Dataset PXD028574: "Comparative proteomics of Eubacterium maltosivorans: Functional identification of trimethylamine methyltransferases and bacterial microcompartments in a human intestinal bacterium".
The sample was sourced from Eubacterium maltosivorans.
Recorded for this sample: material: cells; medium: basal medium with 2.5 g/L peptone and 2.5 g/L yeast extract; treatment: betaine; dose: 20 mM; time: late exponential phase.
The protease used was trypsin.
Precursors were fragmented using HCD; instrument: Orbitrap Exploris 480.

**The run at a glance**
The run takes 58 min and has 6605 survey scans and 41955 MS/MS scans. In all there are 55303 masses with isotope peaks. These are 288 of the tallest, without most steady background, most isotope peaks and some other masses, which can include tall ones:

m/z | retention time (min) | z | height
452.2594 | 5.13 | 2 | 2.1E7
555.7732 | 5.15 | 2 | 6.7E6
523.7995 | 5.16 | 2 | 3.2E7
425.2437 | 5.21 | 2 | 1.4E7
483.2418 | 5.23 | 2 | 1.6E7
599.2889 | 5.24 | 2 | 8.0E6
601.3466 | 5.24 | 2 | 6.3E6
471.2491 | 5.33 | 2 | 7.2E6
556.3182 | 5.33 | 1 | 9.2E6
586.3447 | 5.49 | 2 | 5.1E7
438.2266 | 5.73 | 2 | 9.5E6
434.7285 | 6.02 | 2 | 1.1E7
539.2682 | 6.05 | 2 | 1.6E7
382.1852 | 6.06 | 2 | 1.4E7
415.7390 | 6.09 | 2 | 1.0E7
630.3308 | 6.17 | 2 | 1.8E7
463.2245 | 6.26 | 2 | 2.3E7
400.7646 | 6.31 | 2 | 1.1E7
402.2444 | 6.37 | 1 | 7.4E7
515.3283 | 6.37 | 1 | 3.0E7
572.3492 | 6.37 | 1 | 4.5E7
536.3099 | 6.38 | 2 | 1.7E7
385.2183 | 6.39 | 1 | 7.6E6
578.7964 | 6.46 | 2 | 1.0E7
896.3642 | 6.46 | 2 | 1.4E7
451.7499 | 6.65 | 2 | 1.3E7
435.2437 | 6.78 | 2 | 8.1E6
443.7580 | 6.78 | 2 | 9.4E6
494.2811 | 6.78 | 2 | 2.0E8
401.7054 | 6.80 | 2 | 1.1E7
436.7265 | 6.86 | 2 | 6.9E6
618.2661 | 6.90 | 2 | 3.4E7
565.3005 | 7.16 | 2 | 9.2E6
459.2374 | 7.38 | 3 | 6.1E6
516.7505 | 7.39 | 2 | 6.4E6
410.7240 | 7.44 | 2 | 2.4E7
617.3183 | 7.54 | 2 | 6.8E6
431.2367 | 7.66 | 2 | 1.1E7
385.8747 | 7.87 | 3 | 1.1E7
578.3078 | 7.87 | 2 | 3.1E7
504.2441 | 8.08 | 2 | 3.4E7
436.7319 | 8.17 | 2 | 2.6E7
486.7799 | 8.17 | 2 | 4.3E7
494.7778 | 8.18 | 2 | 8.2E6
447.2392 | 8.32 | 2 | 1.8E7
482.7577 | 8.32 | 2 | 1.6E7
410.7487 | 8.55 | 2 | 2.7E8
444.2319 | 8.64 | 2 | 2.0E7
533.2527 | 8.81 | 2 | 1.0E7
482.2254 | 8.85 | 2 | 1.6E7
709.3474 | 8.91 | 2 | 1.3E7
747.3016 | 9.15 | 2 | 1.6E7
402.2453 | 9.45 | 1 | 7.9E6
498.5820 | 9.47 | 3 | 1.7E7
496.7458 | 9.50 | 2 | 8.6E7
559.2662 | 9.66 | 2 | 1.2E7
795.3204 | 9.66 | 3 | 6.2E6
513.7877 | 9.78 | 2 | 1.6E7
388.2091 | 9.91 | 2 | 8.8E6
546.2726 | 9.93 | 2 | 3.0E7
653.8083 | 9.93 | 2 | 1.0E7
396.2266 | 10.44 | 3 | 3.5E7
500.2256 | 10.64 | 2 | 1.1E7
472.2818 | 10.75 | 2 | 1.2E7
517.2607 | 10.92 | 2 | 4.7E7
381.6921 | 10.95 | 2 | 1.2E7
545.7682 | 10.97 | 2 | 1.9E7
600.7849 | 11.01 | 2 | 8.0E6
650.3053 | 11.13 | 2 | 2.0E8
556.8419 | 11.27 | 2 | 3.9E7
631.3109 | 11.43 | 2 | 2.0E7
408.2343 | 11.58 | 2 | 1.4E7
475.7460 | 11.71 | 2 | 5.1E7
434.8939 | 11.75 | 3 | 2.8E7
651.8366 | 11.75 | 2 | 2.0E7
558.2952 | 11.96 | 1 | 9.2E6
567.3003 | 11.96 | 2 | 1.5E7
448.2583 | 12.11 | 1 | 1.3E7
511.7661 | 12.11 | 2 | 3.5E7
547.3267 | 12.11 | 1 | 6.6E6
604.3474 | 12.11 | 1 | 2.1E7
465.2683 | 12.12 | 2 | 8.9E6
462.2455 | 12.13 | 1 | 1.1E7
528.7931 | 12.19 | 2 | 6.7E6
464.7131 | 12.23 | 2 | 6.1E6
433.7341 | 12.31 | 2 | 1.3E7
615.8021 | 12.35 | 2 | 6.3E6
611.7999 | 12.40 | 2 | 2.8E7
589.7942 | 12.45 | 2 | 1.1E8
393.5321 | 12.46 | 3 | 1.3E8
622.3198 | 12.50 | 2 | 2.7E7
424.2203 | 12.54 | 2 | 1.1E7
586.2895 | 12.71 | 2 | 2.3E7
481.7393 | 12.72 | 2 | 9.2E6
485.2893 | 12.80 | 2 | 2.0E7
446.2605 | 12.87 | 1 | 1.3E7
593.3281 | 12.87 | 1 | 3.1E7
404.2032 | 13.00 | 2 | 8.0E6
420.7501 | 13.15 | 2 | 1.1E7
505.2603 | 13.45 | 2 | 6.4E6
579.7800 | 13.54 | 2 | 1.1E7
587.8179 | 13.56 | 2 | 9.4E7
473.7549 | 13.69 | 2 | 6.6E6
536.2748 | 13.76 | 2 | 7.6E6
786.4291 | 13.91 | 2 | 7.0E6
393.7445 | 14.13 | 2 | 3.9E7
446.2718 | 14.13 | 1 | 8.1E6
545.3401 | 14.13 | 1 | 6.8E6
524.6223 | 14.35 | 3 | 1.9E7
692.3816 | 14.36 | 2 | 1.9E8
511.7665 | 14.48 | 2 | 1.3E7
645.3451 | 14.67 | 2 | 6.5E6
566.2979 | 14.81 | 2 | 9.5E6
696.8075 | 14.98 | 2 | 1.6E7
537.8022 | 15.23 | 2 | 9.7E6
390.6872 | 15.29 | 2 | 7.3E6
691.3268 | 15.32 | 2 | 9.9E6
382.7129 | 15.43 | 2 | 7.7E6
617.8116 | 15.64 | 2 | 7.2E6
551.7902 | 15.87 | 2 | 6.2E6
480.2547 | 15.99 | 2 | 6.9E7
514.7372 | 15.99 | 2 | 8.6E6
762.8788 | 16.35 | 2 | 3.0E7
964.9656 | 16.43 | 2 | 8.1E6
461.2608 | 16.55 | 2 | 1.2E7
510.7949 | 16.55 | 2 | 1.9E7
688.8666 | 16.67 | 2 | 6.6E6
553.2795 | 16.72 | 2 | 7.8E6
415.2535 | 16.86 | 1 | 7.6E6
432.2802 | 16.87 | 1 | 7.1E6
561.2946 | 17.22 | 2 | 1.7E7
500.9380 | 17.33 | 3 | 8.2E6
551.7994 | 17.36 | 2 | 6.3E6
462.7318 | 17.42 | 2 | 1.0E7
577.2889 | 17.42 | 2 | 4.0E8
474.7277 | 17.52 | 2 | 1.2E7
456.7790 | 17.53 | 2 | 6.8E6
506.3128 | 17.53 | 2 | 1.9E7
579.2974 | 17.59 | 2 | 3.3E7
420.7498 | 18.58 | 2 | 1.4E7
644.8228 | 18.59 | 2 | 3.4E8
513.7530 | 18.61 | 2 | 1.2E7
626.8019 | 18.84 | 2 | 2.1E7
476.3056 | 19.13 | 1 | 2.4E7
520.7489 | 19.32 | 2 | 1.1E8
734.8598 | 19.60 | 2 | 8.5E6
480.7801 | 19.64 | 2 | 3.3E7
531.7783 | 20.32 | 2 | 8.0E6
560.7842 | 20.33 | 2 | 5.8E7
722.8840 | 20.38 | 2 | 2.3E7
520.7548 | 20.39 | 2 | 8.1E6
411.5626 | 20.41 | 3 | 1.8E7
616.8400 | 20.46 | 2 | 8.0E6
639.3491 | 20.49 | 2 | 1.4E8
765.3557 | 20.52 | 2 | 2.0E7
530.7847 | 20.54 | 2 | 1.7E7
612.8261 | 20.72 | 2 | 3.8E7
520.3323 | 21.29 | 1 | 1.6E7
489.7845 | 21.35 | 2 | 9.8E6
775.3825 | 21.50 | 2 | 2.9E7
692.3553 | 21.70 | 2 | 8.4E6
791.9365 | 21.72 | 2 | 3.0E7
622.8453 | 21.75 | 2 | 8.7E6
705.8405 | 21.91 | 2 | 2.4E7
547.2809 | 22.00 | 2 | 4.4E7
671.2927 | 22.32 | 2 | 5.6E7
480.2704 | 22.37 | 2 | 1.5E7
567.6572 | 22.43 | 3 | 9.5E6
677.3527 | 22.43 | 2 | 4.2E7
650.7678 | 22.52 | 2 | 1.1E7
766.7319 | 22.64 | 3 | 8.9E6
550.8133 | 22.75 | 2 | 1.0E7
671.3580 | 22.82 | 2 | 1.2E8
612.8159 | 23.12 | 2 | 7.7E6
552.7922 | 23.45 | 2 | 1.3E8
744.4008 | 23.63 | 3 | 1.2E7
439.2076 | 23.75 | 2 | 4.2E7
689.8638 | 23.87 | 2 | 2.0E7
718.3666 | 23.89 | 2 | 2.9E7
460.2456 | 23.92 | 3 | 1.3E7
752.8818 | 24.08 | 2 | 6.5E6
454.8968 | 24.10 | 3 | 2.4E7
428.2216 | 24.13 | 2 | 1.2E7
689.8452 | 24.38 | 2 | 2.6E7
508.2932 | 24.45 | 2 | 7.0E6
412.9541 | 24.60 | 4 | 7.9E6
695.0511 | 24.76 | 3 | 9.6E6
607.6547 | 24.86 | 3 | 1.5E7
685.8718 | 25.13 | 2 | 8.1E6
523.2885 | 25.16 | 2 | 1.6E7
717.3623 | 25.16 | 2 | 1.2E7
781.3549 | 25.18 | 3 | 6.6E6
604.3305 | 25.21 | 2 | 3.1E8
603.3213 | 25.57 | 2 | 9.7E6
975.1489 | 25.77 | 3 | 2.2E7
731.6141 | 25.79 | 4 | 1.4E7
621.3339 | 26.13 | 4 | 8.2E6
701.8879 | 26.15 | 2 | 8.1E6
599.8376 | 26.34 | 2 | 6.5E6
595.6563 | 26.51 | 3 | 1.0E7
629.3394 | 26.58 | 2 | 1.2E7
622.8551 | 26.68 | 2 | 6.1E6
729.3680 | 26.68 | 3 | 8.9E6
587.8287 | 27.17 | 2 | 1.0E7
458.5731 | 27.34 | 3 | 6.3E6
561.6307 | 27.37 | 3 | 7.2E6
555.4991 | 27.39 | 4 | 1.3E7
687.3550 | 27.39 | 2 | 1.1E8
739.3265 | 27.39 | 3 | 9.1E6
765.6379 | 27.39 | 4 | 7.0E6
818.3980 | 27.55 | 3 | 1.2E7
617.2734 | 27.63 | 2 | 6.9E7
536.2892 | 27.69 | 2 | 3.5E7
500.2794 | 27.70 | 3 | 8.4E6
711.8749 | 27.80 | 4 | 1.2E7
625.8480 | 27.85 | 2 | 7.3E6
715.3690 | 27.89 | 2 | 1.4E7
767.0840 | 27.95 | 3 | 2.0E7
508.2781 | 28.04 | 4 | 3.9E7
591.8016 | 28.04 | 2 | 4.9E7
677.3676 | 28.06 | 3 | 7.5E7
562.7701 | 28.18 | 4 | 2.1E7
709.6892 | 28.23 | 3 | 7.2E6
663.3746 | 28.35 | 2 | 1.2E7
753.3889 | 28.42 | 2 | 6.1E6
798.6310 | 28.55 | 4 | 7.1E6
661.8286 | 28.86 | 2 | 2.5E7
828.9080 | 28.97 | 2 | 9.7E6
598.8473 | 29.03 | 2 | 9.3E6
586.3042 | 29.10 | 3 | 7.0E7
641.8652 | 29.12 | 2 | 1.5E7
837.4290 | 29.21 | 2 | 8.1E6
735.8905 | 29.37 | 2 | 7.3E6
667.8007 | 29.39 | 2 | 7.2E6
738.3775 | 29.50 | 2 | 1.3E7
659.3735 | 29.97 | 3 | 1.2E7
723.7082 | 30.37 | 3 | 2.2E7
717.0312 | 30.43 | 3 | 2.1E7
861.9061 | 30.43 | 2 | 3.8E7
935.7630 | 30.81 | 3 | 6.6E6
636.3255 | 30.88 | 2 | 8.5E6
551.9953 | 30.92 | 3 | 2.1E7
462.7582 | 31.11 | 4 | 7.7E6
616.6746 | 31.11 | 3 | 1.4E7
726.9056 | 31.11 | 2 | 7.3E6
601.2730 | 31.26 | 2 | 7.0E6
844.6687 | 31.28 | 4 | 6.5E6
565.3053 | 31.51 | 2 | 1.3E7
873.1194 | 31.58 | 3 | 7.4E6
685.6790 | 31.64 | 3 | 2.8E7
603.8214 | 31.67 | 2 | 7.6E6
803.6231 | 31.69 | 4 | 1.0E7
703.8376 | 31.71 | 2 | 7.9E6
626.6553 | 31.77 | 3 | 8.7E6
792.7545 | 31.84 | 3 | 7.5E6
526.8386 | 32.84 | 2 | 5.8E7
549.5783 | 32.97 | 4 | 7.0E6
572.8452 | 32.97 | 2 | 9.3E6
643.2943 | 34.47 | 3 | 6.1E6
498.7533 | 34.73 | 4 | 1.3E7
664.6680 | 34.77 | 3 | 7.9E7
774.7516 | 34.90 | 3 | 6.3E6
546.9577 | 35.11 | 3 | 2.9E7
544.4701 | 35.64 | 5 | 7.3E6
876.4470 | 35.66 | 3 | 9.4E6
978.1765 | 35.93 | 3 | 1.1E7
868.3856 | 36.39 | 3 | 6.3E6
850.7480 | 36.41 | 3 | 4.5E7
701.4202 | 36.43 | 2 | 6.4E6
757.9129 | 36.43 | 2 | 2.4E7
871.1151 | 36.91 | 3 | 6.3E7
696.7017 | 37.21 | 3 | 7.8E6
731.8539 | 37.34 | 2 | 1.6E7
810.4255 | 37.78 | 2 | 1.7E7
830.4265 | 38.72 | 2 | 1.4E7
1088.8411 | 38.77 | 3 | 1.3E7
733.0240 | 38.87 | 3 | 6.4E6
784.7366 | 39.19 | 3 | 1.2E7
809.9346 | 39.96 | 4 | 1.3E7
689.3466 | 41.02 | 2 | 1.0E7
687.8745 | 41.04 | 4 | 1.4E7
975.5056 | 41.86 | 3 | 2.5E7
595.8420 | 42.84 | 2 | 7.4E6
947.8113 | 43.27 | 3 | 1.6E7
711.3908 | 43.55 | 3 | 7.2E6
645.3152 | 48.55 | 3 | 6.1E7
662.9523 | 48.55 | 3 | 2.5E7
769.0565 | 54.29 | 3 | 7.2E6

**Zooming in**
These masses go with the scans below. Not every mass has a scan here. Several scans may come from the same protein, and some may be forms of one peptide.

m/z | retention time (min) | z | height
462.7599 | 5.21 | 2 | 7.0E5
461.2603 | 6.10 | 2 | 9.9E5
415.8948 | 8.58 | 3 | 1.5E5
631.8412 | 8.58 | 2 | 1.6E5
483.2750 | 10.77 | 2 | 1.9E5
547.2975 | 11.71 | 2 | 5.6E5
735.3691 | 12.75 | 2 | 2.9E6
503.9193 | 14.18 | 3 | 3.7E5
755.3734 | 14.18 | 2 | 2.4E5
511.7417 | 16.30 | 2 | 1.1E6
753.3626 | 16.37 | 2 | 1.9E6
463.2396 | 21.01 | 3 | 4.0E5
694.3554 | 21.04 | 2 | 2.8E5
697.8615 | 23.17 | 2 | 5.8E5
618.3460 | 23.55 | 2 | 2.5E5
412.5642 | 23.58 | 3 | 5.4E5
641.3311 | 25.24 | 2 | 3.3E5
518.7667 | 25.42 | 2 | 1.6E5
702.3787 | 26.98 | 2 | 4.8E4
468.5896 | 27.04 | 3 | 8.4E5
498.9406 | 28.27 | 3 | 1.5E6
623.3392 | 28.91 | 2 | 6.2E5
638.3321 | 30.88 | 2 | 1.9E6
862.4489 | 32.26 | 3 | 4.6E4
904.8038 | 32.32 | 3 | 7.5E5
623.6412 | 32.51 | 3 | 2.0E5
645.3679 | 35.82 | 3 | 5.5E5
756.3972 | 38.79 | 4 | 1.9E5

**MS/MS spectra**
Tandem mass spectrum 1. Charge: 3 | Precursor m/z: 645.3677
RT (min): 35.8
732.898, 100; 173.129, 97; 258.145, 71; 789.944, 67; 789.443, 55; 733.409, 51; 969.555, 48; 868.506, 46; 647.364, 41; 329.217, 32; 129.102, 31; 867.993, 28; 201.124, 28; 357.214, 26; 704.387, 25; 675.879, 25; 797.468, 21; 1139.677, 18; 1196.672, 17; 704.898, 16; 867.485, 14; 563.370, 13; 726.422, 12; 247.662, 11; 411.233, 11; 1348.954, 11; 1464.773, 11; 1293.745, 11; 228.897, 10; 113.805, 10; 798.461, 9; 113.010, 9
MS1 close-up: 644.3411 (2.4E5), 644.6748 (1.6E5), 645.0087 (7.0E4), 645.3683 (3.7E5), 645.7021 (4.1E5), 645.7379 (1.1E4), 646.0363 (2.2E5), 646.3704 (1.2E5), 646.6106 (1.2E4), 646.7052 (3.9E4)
Peak labels:
m/z 563.370: y4
m/z 726.422: y5
m/z 797.468: y6
m/z 868.506: y7
m/z 969.555: y8
m/z 1139.677: y10
m/z 1196.672: y11
m/z 1293.745: y12
m/z 647.364: y12^2+
m/z 675.879: y13^2+
m/z 704.387: y14^2+
m/z 1464.773: y15
m/z 732.898: y15^2+
m/z 789.443: y16^2+
m/z 867.485: y18^2+
m/z 201.124: b2
m/z 258.145: b3
m/z 357.214: b4
m/z 129.102: y1-H2O
m/z 173.129: a2
m/z 329.217: a4
m/z 789.944: y16^2+ iso1
m/z 867.993: y18^2+ iso1
Best match: SIGVIGGGPGGLTAAYFLRK - secure
Source protein: 4Fe-4S dicluster domain-containing protein (CPZ25_006590, A0A4P9C6H4)

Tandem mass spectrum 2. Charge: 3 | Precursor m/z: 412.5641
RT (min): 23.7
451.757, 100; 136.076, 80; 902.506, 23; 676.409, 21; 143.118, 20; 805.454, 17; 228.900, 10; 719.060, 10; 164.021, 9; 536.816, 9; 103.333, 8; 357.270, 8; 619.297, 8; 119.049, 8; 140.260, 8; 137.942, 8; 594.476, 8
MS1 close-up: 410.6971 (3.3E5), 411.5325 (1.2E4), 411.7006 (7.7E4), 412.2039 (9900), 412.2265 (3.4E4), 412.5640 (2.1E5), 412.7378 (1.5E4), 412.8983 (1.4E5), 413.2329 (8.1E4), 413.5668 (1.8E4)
Peak labels:
m/z 676.409: y5
m/z 805.454: y6
m/z 902.506: y7
m/z 451.757: y7^2+
m/z 136.076: Y immonium
Best match: YGIPEYRLPK - probable
Source protein: 4Fe-4S dicluster domain-containing protein (CPZ25_006590, A0A4P9C6H4)

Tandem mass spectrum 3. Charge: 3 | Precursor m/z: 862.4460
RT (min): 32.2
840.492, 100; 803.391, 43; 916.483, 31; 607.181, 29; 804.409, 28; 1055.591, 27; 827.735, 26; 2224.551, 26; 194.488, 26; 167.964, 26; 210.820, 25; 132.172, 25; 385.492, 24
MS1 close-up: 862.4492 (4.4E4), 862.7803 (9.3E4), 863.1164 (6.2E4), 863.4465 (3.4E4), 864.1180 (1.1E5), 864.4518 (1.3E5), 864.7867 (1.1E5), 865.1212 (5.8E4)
Peak labels:
m/z 803.391: y7
m/z 916.483: y8
m/z 840.492: b7
Best match: RVLQTEIPELM[+15.9949]DVEIGDQIQSR - uncertain
Source protein: 4Fe-4S dicluster domain-containing protein (CPZ25_006590, A0A4P9C6H4), if the peptide is right

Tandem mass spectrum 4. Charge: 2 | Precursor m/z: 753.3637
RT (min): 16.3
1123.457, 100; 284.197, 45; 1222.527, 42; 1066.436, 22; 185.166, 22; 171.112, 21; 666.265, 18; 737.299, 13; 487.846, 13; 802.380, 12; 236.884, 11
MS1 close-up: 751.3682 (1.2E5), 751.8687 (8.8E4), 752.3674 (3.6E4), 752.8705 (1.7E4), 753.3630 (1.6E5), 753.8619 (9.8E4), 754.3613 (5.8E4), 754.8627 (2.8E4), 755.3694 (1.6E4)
Peak labels:
m/z 666.265: y5
m/z 737.299: y6
m/z 1066.436: y10
m/z 1123.457: y11
m/z 1222.527: y12
m/z 171.112: b2
m/z 284.197: b3
Best match: VAIVGGGNTAMDAC[+71.0371]R - outside chance
Source protein: 4Fe-4S dicluster domain-containing protein (CPZ25_006590, A0A4P9C6H4), if the peptide is right

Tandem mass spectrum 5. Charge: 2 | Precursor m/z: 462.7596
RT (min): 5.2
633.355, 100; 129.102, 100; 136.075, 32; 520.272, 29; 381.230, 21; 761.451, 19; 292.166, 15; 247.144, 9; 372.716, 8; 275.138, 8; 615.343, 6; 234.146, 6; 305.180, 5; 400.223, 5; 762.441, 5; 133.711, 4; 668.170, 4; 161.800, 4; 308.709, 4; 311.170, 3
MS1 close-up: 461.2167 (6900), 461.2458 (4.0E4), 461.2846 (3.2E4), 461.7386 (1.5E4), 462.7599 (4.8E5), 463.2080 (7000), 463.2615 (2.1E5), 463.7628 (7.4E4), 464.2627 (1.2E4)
Peak labels:
m/z 234.146: y2
m/z 305.180: y3
m/z 520.272: y5
m/z 633.355: y6
m/z 761.451: y7
m/z 381.230: y7^2+
m/z 292.166: b2
m/z 129.102: y1-H2O
m/z 615.343: y6-H2O
m/z 372.716: y7-NH3^2+
m/z 275.138: b2-NH3
m/z 136.075: Y immonium
Best match: YKLSQASK - secure
Source protein: 4Fe-4S dicluster domain-containing protein (CPZ25_006590, A0A4P9C6H4)

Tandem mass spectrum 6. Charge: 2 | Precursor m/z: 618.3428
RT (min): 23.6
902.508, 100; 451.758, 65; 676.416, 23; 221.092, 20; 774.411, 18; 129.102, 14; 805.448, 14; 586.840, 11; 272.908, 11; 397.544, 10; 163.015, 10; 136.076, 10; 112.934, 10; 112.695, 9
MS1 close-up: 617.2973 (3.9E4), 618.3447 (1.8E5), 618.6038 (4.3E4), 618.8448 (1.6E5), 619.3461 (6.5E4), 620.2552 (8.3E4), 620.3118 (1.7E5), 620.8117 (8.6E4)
Same neutral mass as scan 2, at another charge and at about the same time. Recurring here: that scan's y5, y6, y7 and y7^2+.
Peak labels:
m/z 676.416: y5
m/z 805.448: y6
m/z 902.508: y7
m/z 451.758: y7^2+
m/z 221.092: b2
m/z 129.102: y1-H2O
m/z 136.076: Y immonium
Best match: YGIPEYRLPK - probable
Source protein: 4Fe-4S dicluster domain-containing protein (CPZ25_006590, A0A4P9C6H4)

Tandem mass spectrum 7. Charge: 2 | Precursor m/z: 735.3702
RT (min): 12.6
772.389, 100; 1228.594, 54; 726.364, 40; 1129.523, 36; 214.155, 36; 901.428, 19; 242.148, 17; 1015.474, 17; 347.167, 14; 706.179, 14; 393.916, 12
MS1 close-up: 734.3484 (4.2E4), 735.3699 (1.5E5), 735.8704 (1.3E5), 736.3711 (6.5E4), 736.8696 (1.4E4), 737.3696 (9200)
Peak labels:
m/z 347.167: y3
m/z 772.389: y7
m/z 901.428: y8
m/z 1015.474: y9
m/z 1129.523: y10
m/z 1228.594: y11
m/z 242.148: b2
m/z 214.155: a2
m/z 726.364: p-H2O^2+
Best match: QIVNNEPTNLGDR - secure
Source protein: 4Fe-4S dicluster domain-containing protein (CPZ25_006590, A0A4P9C6H4)

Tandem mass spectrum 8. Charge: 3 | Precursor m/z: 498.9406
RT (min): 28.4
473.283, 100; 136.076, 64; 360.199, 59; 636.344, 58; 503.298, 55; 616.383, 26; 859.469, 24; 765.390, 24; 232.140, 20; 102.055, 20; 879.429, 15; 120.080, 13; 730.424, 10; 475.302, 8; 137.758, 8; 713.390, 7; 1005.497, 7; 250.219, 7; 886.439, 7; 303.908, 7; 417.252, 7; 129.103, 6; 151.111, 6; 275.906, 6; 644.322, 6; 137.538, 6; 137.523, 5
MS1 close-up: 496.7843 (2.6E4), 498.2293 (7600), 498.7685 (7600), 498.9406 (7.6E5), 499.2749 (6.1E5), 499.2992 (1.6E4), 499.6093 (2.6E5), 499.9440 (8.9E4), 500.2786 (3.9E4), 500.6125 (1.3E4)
Peak labels:
m/z 232.140: y2
m/z 360.199: y3
m/z 473.283: y4
m/z 636.344: y5
m/z 765.390: y6
m/z 879.429: y7
m/z 503.298: b5
m/z 616.383: b6
m/z 730.424: b7
m/z 859.469: b8
m/z 1005.497: b9-NH3
m/z 475.302: a5
m/z 417.252: VGFI internal
m/z 102.055: E immonium
m/z 120.080: F immonium
m/z 136.076: Y immonium
Best match: KAVGFINEYLQGR - secure
Source protein: 4Fe-4S dicluster domain-containing protein (CPZ25_006590, A0A4P9C6H4)

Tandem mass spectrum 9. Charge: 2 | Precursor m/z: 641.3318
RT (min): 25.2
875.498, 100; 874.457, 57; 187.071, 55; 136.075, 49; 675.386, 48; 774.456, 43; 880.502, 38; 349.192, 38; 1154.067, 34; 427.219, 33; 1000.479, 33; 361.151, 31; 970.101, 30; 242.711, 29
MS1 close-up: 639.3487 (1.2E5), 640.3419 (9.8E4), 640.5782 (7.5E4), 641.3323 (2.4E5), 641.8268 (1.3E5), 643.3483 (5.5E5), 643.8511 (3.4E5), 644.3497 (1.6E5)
Peak labels:
m/z 349.192: y3
m/z 675.386: y6
m/z 774.456: y7
m/z 875.498: y8
m/z 187.071: b2
m/z 136.075: Y immonium
Best match: ADGYTVNLVAMK - probable
Source protein: Histidine--tRNA ligase (hisS, A0A4P9C898)

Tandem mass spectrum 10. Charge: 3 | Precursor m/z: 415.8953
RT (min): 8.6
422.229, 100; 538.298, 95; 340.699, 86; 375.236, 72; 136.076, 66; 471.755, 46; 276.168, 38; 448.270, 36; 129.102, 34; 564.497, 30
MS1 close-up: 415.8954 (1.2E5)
Peak labels:
m/z 276.168: y2
m/z 375.236: y3
m/z 538.298: y4
m/z 448.270: b3
m/z 136.076: Y immonium
Best match: YRKPYYVTR - secure
Source protein: 4Fe-4S dicluster domain-containing protein (CPZ25_006590, A0A4P9C6H4)

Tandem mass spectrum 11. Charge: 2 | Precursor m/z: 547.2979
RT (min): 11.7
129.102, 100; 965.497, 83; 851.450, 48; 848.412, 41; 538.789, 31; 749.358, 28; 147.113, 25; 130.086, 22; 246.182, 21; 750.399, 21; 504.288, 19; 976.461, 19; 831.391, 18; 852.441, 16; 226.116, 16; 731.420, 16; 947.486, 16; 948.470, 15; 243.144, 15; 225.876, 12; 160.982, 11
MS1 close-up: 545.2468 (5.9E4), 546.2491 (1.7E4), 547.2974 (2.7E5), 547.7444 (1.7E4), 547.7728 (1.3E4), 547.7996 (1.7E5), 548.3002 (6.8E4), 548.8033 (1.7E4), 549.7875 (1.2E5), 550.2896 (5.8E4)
Peak labels:
m/z 147.113: y1
m/z 246.182: y2
m/z 750.399: y6
m/z 851.450: y7
m/z 965.497: y8
m/z 243.144: b2
m/z 749.358: b6
m/z 848.412: b7
m/z 947.486: b8
m/z 129.102: y1-H2O
m/z 130.086: y1-NH3
m/z 948.470: y8-NH3
m/z 226.116: b2-NH3
m/z 831.391: b7-NH3
m/z 538.789: p-NH3^2+
Best match: KNTFEEVVK - secure
Source protein: 4Fe-4S dicluster domain-containing protein (CPZ25_006590, A0A4P9C6H4)

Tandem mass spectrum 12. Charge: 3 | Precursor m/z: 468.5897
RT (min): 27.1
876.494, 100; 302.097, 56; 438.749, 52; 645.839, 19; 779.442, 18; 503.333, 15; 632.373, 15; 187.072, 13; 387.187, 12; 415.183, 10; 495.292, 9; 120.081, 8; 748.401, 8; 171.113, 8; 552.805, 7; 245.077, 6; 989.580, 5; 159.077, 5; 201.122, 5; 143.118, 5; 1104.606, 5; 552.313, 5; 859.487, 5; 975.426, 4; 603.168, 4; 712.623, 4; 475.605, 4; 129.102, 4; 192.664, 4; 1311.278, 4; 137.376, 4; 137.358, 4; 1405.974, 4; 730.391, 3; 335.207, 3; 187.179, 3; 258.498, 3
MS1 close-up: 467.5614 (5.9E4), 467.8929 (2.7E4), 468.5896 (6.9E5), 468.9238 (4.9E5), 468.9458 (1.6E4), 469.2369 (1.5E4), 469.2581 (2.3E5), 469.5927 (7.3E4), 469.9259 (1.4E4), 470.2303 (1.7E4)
Peak labels:
m/z 503.333: y4
m/z 632.373: y5
m/z 779.442: y6
m/z 876.494: y7
m/z 438.749: y7^2+
m/z 989.580: y8
m/z 495.292: y8^2+
m/z 1104.606: y9
m/z 552.805: y9^2+
m/z 645.839: y11^2+
m/z 171.113: b2
m/z 415.183: b4
m/z 129.102: y1-H2O
m/z 143.118: a2
m/z 387.187: a4
m/z 159.077: GE-CO internal
m/z 187.072: GE internal
m/z 201.122: SL internal
m/z 245.077: ED internal
m/z 302.097: GED internal
m/z 730.391: PFESLR internal
m/z 120.081: F immonium
Best match: IGEDLPFESLRK - secure
Source protein: 4Fe-4S dicluster domain-containing protein (CPZ25_006590, A0A4P9C6H4)

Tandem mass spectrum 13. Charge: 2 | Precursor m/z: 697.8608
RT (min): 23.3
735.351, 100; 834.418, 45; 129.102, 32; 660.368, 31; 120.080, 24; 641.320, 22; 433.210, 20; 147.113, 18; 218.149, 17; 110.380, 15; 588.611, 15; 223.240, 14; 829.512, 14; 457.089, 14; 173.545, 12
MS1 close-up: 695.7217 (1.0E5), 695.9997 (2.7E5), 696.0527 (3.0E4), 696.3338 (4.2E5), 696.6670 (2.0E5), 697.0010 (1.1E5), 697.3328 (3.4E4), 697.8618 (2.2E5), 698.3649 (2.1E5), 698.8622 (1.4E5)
Peak labels: -
Best match: no peptide assigned

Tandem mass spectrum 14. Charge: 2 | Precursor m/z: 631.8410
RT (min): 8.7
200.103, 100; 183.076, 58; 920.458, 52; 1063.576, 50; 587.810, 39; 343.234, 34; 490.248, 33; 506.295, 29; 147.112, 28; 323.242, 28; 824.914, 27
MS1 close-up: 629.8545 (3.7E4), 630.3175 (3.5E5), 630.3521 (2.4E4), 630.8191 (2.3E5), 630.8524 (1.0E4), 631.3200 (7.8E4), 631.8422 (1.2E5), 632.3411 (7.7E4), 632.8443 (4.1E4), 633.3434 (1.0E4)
Peak labels:
m/z 147.112: y1
m/z 343.234: y3
m/z 506.295: y4
m/z 1063.576: y10
m/z 200.103: b2
m/z 587.810: y11-NH3^2+
m/z 183.076: b2-NH3
Best match: AQGSDKGIYPVK - probable
Source protein: Iron-sulfur cluster carrier protein (CPZ25_002205, A0A4P9C4F2)

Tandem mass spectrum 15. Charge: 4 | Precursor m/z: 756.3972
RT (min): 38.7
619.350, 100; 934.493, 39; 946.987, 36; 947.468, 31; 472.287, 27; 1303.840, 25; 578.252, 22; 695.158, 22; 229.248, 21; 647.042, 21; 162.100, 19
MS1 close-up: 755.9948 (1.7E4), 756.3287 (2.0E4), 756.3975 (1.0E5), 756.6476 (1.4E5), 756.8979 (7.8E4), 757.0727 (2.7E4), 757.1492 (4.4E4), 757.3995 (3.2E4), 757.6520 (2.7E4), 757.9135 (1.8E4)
Peak labels:
m/z 472.287: y4
m/z 619.350: y5
m/z 934.493: y8
m/z 946.987: b18^2+
Best match: GYVASDKNKYPGMPIGTLPVDSIFSPIR - uncertain
Source protein: DNA-directed RNA polymerase subunit alpha (rpoA, A0A4P9CA72), if the peptide is right

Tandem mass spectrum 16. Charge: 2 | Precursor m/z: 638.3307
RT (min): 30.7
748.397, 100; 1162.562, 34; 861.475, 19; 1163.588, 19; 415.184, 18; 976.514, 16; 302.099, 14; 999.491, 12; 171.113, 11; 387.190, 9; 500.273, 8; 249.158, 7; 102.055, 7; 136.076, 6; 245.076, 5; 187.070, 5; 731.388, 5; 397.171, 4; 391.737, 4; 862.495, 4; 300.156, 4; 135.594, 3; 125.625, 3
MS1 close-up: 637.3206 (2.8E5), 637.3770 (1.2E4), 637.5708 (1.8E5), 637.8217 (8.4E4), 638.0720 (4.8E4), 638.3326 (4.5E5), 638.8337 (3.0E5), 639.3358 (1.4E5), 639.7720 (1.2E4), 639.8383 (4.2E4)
Against scan 12, this peptide measures about 128.10 Da lighter. The peaks in common include scan 12's b2 and b4. Moved by the same mass: that scan's y7 to 748.397 (y6 here), y8 to 861.475 (y7 here), y9 to 976.514 (y8 here).
Peak labels:
m/z 748.397: y6
m/z 861.475: y7
m/z 976.514: y8
m/z 1162.562: y10
m/z 171.113: b2
m/z 300.156: b3
m/z 415.184: b4
m/z 397.171: b4-H2O
m/z 387.190: a4
m/z 187.070: GE internal
m/z 245.076: ED internal
m/z 302.099: GED internal
m/z 102.055: E immonium
Best match: IGEDLPFESLR - secure
Source protein: 4Fe-4S dicluster domain-containing protein (CPZ25_006590, A0A4P9C6H4)

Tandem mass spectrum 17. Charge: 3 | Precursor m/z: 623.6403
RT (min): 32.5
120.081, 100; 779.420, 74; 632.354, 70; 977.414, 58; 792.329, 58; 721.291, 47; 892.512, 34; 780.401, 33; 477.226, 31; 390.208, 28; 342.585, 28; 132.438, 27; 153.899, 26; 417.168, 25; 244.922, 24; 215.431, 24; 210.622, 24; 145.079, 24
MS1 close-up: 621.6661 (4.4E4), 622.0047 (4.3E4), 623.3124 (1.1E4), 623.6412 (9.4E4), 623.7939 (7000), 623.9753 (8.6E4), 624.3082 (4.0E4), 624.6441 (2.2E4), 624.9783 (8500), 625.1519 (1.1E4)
Peak labels:
m/z 477.226: y4
m/z 721.291: y6
m/z 792.329: y7
m/z 977.414: y9
m/z 632.354: b6
m/z 779.420: b7
m/z 390.208: b7^2+
m/z 892.512: b8
m/z 120.081: F immonium
Best match: RGASIFFINAAEDGMNR - probable
Source protein: 4Fe-4S dicluster domain-containing protein (CPZ25_006590, A0A4P9C6H4)

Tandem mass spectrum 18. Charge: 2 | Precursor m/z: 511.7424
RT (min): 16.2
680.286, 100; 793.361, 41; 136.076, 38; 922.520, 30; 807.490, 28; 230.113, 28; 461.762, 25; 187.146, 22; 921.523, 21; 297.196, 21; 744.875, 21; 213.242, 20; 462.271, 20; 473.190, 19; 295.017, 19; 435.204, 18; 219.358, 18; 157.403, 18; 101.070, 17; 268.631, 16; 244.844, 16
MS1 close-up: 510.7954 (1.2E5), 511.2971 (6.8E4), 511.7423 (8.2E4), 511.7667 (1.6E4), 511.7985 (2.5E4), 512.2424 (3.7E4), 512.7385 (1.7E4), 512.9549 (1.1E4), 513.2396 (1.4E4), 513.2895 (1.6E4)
Peak labels:
m/z 435.204: y3
m/z 680.286: y5
m/z 793.361: y6
m/z 230.113: b3
m/z 101.070: a2
Best match: GATLNMEMR - probable
Source protein: DNA-directed RNA polymerase subunit alpha (rpoA, A0A4P9CA72)

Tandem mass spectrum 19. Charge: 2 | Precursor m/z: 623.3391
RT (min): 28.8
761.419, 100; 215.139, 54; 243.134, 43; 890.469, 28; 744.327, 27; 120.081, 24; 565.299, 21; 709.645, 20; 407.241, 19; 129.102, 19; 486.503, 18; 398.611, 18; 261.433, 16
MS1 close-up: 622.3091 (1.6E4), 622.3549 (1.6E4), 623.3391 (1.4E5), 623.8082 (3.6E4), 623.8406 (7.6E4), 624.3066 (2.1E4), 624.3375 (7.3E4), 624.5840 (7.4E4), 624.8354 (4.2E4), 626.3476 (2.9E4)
Peak labels:
m/z 565.299: y5
m/z 761.419: y7
m/z 890.469: y8
m/z 243.134: b2
m/z 129.102: y1-H2O
m/z 215.139: a2
m/z 120.081: F immonium
Best match: ELLEPVFVDGK - probable
Source protein: Nicotinate phosphoribosyltransferase (CPZ25_010930, A0A4P9C8G3)

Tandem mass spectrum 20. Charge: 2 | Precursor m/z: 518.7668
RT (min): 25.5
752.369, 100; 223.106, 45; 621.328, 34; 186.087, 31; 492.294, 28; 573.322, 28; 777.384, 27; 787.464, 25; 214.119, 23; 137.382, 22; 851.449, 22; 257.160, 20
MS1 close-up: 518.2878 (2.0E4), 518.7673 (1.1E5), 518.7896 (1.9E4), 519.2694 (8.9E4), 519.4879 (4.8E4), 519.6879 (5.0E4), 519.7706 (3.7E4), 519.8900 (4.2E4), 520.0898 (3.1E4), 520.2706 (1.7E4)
Peak labels:
m/z 492.294: y4
m/z 621.328: y5
m/z 752.369: y6
m/z 851.449: y7
m/z 186.087: b3
Best match: GGAVMEFGLR - probable
Source protein: Nicotinate phosphoribosyltransferase (CPZ25_010930, A0A4P9C8G3)

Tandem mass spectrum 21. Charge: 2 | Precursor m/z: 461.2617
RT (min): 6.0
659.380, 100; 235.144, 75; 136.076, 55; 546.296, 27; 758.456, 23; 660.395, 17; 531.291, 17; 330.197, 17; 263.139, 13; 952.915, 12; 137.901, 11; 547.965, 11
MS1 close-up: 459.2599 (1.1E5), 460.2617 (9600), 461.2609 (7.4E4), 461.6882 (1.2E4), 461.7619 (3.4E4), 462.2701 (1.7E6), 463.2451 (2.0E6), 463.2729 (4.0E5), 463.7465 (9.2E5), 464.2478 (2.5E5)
Peak labels:
m/z 546.296: y4
m/z 659.380: y5
m/z 330.197: y5^2+
m/z 758.456: y6
m/z 263.139: b2
m/z 235.144: a2
m/z 136.076: Y immonium
Best match: YVLENRK - secure
Source protein: 4Fe-4S dicluster domain-containing protein (CPZ25_006590, A0A4P9C6H4)

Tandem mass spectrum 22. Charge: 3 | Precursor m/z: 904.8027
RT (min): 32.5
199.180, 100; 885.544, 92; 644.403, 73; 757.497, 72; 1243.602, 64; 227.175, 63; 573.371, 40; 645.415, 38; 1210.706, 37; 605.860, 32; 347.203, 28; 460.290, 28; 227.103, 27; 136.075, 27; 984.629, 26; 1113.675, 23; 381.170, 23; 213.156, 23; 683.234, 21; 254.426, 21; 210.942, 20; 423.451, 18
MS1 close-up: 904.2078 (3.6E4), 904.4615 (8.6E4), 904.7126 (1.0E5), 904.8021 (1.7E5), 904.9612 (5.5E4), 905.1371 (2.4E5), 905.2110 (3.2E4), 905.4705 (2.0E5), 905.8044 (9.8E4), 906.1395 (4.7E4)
Peak labels:
m/z 347.203: y3
m/z 460.290: y4
m/z 573.371: y5
m/z 644.403: y6
m/z 757.497: y7
m/z 885.544: y8
m/z 984.629: y9
m/z 1113.675: y10
m/z 1210.706: y11
m/z 605.860: y11^2+
m/z 1243.602: y23^2+
m/z 227.175: b2
m/z 199.180: a2
m/z 227.103: PE internal
m/z 136.075: Y immonium
Best match: IIAEYQTHEGDTGSPEVQIAILTAR - probable
Source protein: Small ribosomal subunit protein uS15 (rpsO, A0A4P9C6T0)

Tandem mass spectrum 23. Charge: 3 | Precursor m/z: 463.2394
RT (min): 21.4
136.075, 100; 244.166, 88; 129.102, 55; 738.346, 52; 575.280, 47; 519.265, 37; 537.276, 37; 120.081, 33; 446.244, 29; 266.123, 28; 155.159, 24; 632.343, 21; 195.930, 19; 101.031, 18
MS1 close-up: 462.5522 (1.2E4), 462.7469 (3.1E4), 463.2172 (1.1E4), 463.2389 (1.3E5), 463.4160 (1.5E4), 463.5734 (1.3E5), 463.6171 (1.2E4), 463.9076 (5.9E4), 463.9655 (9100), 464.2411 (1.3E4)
Peak labels:
m/z 244.166: y2
m/z 446.244: y4
m/z 575.280: y5
m/z 738.346: y6
m/z 266.123: b3
m/z 537.276: b6
m/z 129.102: y1-H2O
m/z 519.265: b6-H2O
m/z 632.343: b7-H2O
m/z 136.075: Y immonium
Best match: AGHAVTIYEAMPK - secure
Source protein: 4Fe-4S dicluster domain-containing protein (CPZ25_006590, A0A4P9C6H4)

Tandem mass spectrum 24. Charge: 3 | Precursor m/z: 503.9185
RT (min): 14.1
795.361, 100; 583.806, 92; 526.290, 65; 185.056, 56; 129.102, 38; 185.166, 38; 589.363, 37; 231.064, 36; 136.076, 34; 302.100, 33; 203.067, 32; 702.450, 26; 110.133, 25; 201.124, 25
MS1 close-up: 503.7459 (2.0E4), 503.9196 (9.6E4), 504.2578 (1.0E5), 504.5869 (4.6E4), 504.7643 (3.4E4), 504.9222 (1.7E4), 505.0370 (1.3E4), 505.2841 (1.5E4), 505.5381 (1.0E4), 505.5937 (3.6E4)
Peak labels:
m/z 589.363: y5
m/z 702.450: y6
m/z 526.290: y9^2+
m/z 583.806: y10^2+
m/z 231.064: b2
m/z 129.102: y1-H2O
m/z 203.067: a2
m/z 302.100: DAD internal
m/z 136.076: Y immonium
Best match: DDIDADYLEGKKK - probable
Source protein: 4Fe-4S dicluster domain-containing protein (CPZ25_006590, A0A4P9C6H4)

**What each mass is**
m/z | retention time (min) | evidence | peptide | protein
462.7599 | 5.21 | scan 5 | YKLSQASK | 4Fe-4S dicluster domain-containing protein (A0A4P9C6H4)
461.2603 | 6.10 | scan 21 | YVLENRK | 4Fe-4S dicluster domain-containing protein (A0A4P9C6H4)
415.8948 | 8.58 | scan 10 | YRKPYYVTR | 4Fe-4S dicluster domain-containing protein (A0A4P9C6H4)
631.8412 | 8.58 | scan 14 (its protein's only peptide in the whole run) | AQGSDKGIYPVK | Iron-sulfur cluster carrier protein (A0A4P9C4F2) (rests on one peptide)
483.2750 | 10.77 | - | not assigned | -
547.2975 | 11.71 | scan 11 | KNTFEEVVK | 4Fe-4S dicluster domain-containing protein (A0A4P9C6H4)
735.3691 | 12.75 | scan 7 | QIVNNEPTNLGDR | 4Fe-4S dicluster domain-containing protein (A0A4P9C6H4)
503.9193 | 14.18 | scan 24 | DDIDADYLEGKKK | 4Fe-4S dicluster domain-containing protein (A0A4P9C6H4)
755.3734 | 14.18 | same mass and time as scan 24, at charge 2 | DDIDADYLEGKKK | 4Fe-4S dicluster domain-containing protein (A0A4P9C6H4)
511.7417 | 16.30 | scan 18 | GATLNMEMR | rpoA
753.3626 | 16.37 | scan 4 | VAIVGGGNTAMDAC[+71.0371]R (only a guess) | 4Fe-4S dicluster domain-containing protein (A0A4P9C6H4), if the peptide is right
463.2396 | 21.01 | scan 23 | AGHAVTIYEAMPK | 4Fe-4S dicluster domain-containing protein (A0A4P9C6H4)
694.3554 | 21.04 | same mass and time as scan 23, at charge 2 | AGHAVTIYEAMPK | 4Fe-4S dicluster domain-containing protein (A0A4P9C6H4)
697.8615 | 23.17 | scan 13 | not assigned | -
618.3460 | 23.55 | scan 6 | YGIPEYRLPK | 4Fe-4S dicluster domain-containing protein (A0A4P9C6H4)
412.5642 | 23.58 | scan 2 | YGIPEYRLPK | 4Fe-4S dicluster domain-containing protein (A0A4P9C6H4)
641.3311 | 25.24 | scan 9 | ADGYTVNLVAMK | hisS
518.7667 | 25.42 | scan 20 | GGAVMEFGLR | Nicotinate phosphoribosyltransferase (A0A4P9C8G3)
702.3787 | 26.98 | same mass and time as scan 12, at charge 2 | IGEDLPFESLRK | 4Fe-4S dicluster domain-containing protein (A0A4P9C6H4)
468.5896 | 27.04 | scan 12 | IGEDLPFESLRK | 4Fe-4S dicluster domain-containing protein (A0A4P9C6H4)
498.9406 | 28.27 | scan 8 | KAVGFINEYLQGR | 4Fe-4S dicluster domain-containing protein (A0A4P9C6H4)
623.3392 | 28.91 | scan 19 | ELLEPVFVDGK | Nicotinate phosphoribosyltransferase (A0A4P9C8G3)
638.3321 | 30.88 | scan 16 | IGEDLPFESLR | 4Fe-4S dicluster domain-containing protein (A0A4P9C6H4)
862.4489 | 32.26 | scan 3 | RVLQTEIPELM[+15.9949]DVEIGDQIQSR (uncertain) | 4Fe-4S dicluster domain-containing protein (A0A4P9C6H4), if the peptide is right
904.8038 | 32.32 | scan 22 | IIAEYQTHEGDTGSPEVQIAILTAR | rpsO
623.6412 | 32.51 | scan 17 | RGASIFFINAAEDGMNR | 4Fe-4S dicluster domain-containing protein (A0A4P9C6H4)
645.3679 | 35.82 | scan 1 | SIGVIGGGPGGLTAAYFLRK | 4Fe-4S dicluster domain-containing protein (A0A4P9C6H4)
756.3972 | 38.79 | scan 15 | GYVASDKNKYPGMPIGTLPVDSIFSPIR (uncertain) | rpoA, if the peptide is right

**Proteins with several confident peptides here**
- Scans 1, 2, 5, 6, 7, 8, 10, 11, 12, 16, 17, 21, 23 and 24: 13 peptides of 4Fe-4S dicluster domain-containing protein (CPZ25_006590, A0A4P9C6H4). These scans cover residues 194-226, 233-242, 265-276, 312-324, 491-503, 507-528, 543-551, 860-884 and 905-911 of its 1168 residues. Scans 3 and 4 may belong here too.
- Scans 19 and 20: 2 peptides of Nicotinate phosphoribosyltransferase (CPZ25_010930, A0A4P9C8G3). These scans cover residues 152-161 and 412-422 of its 477 residues.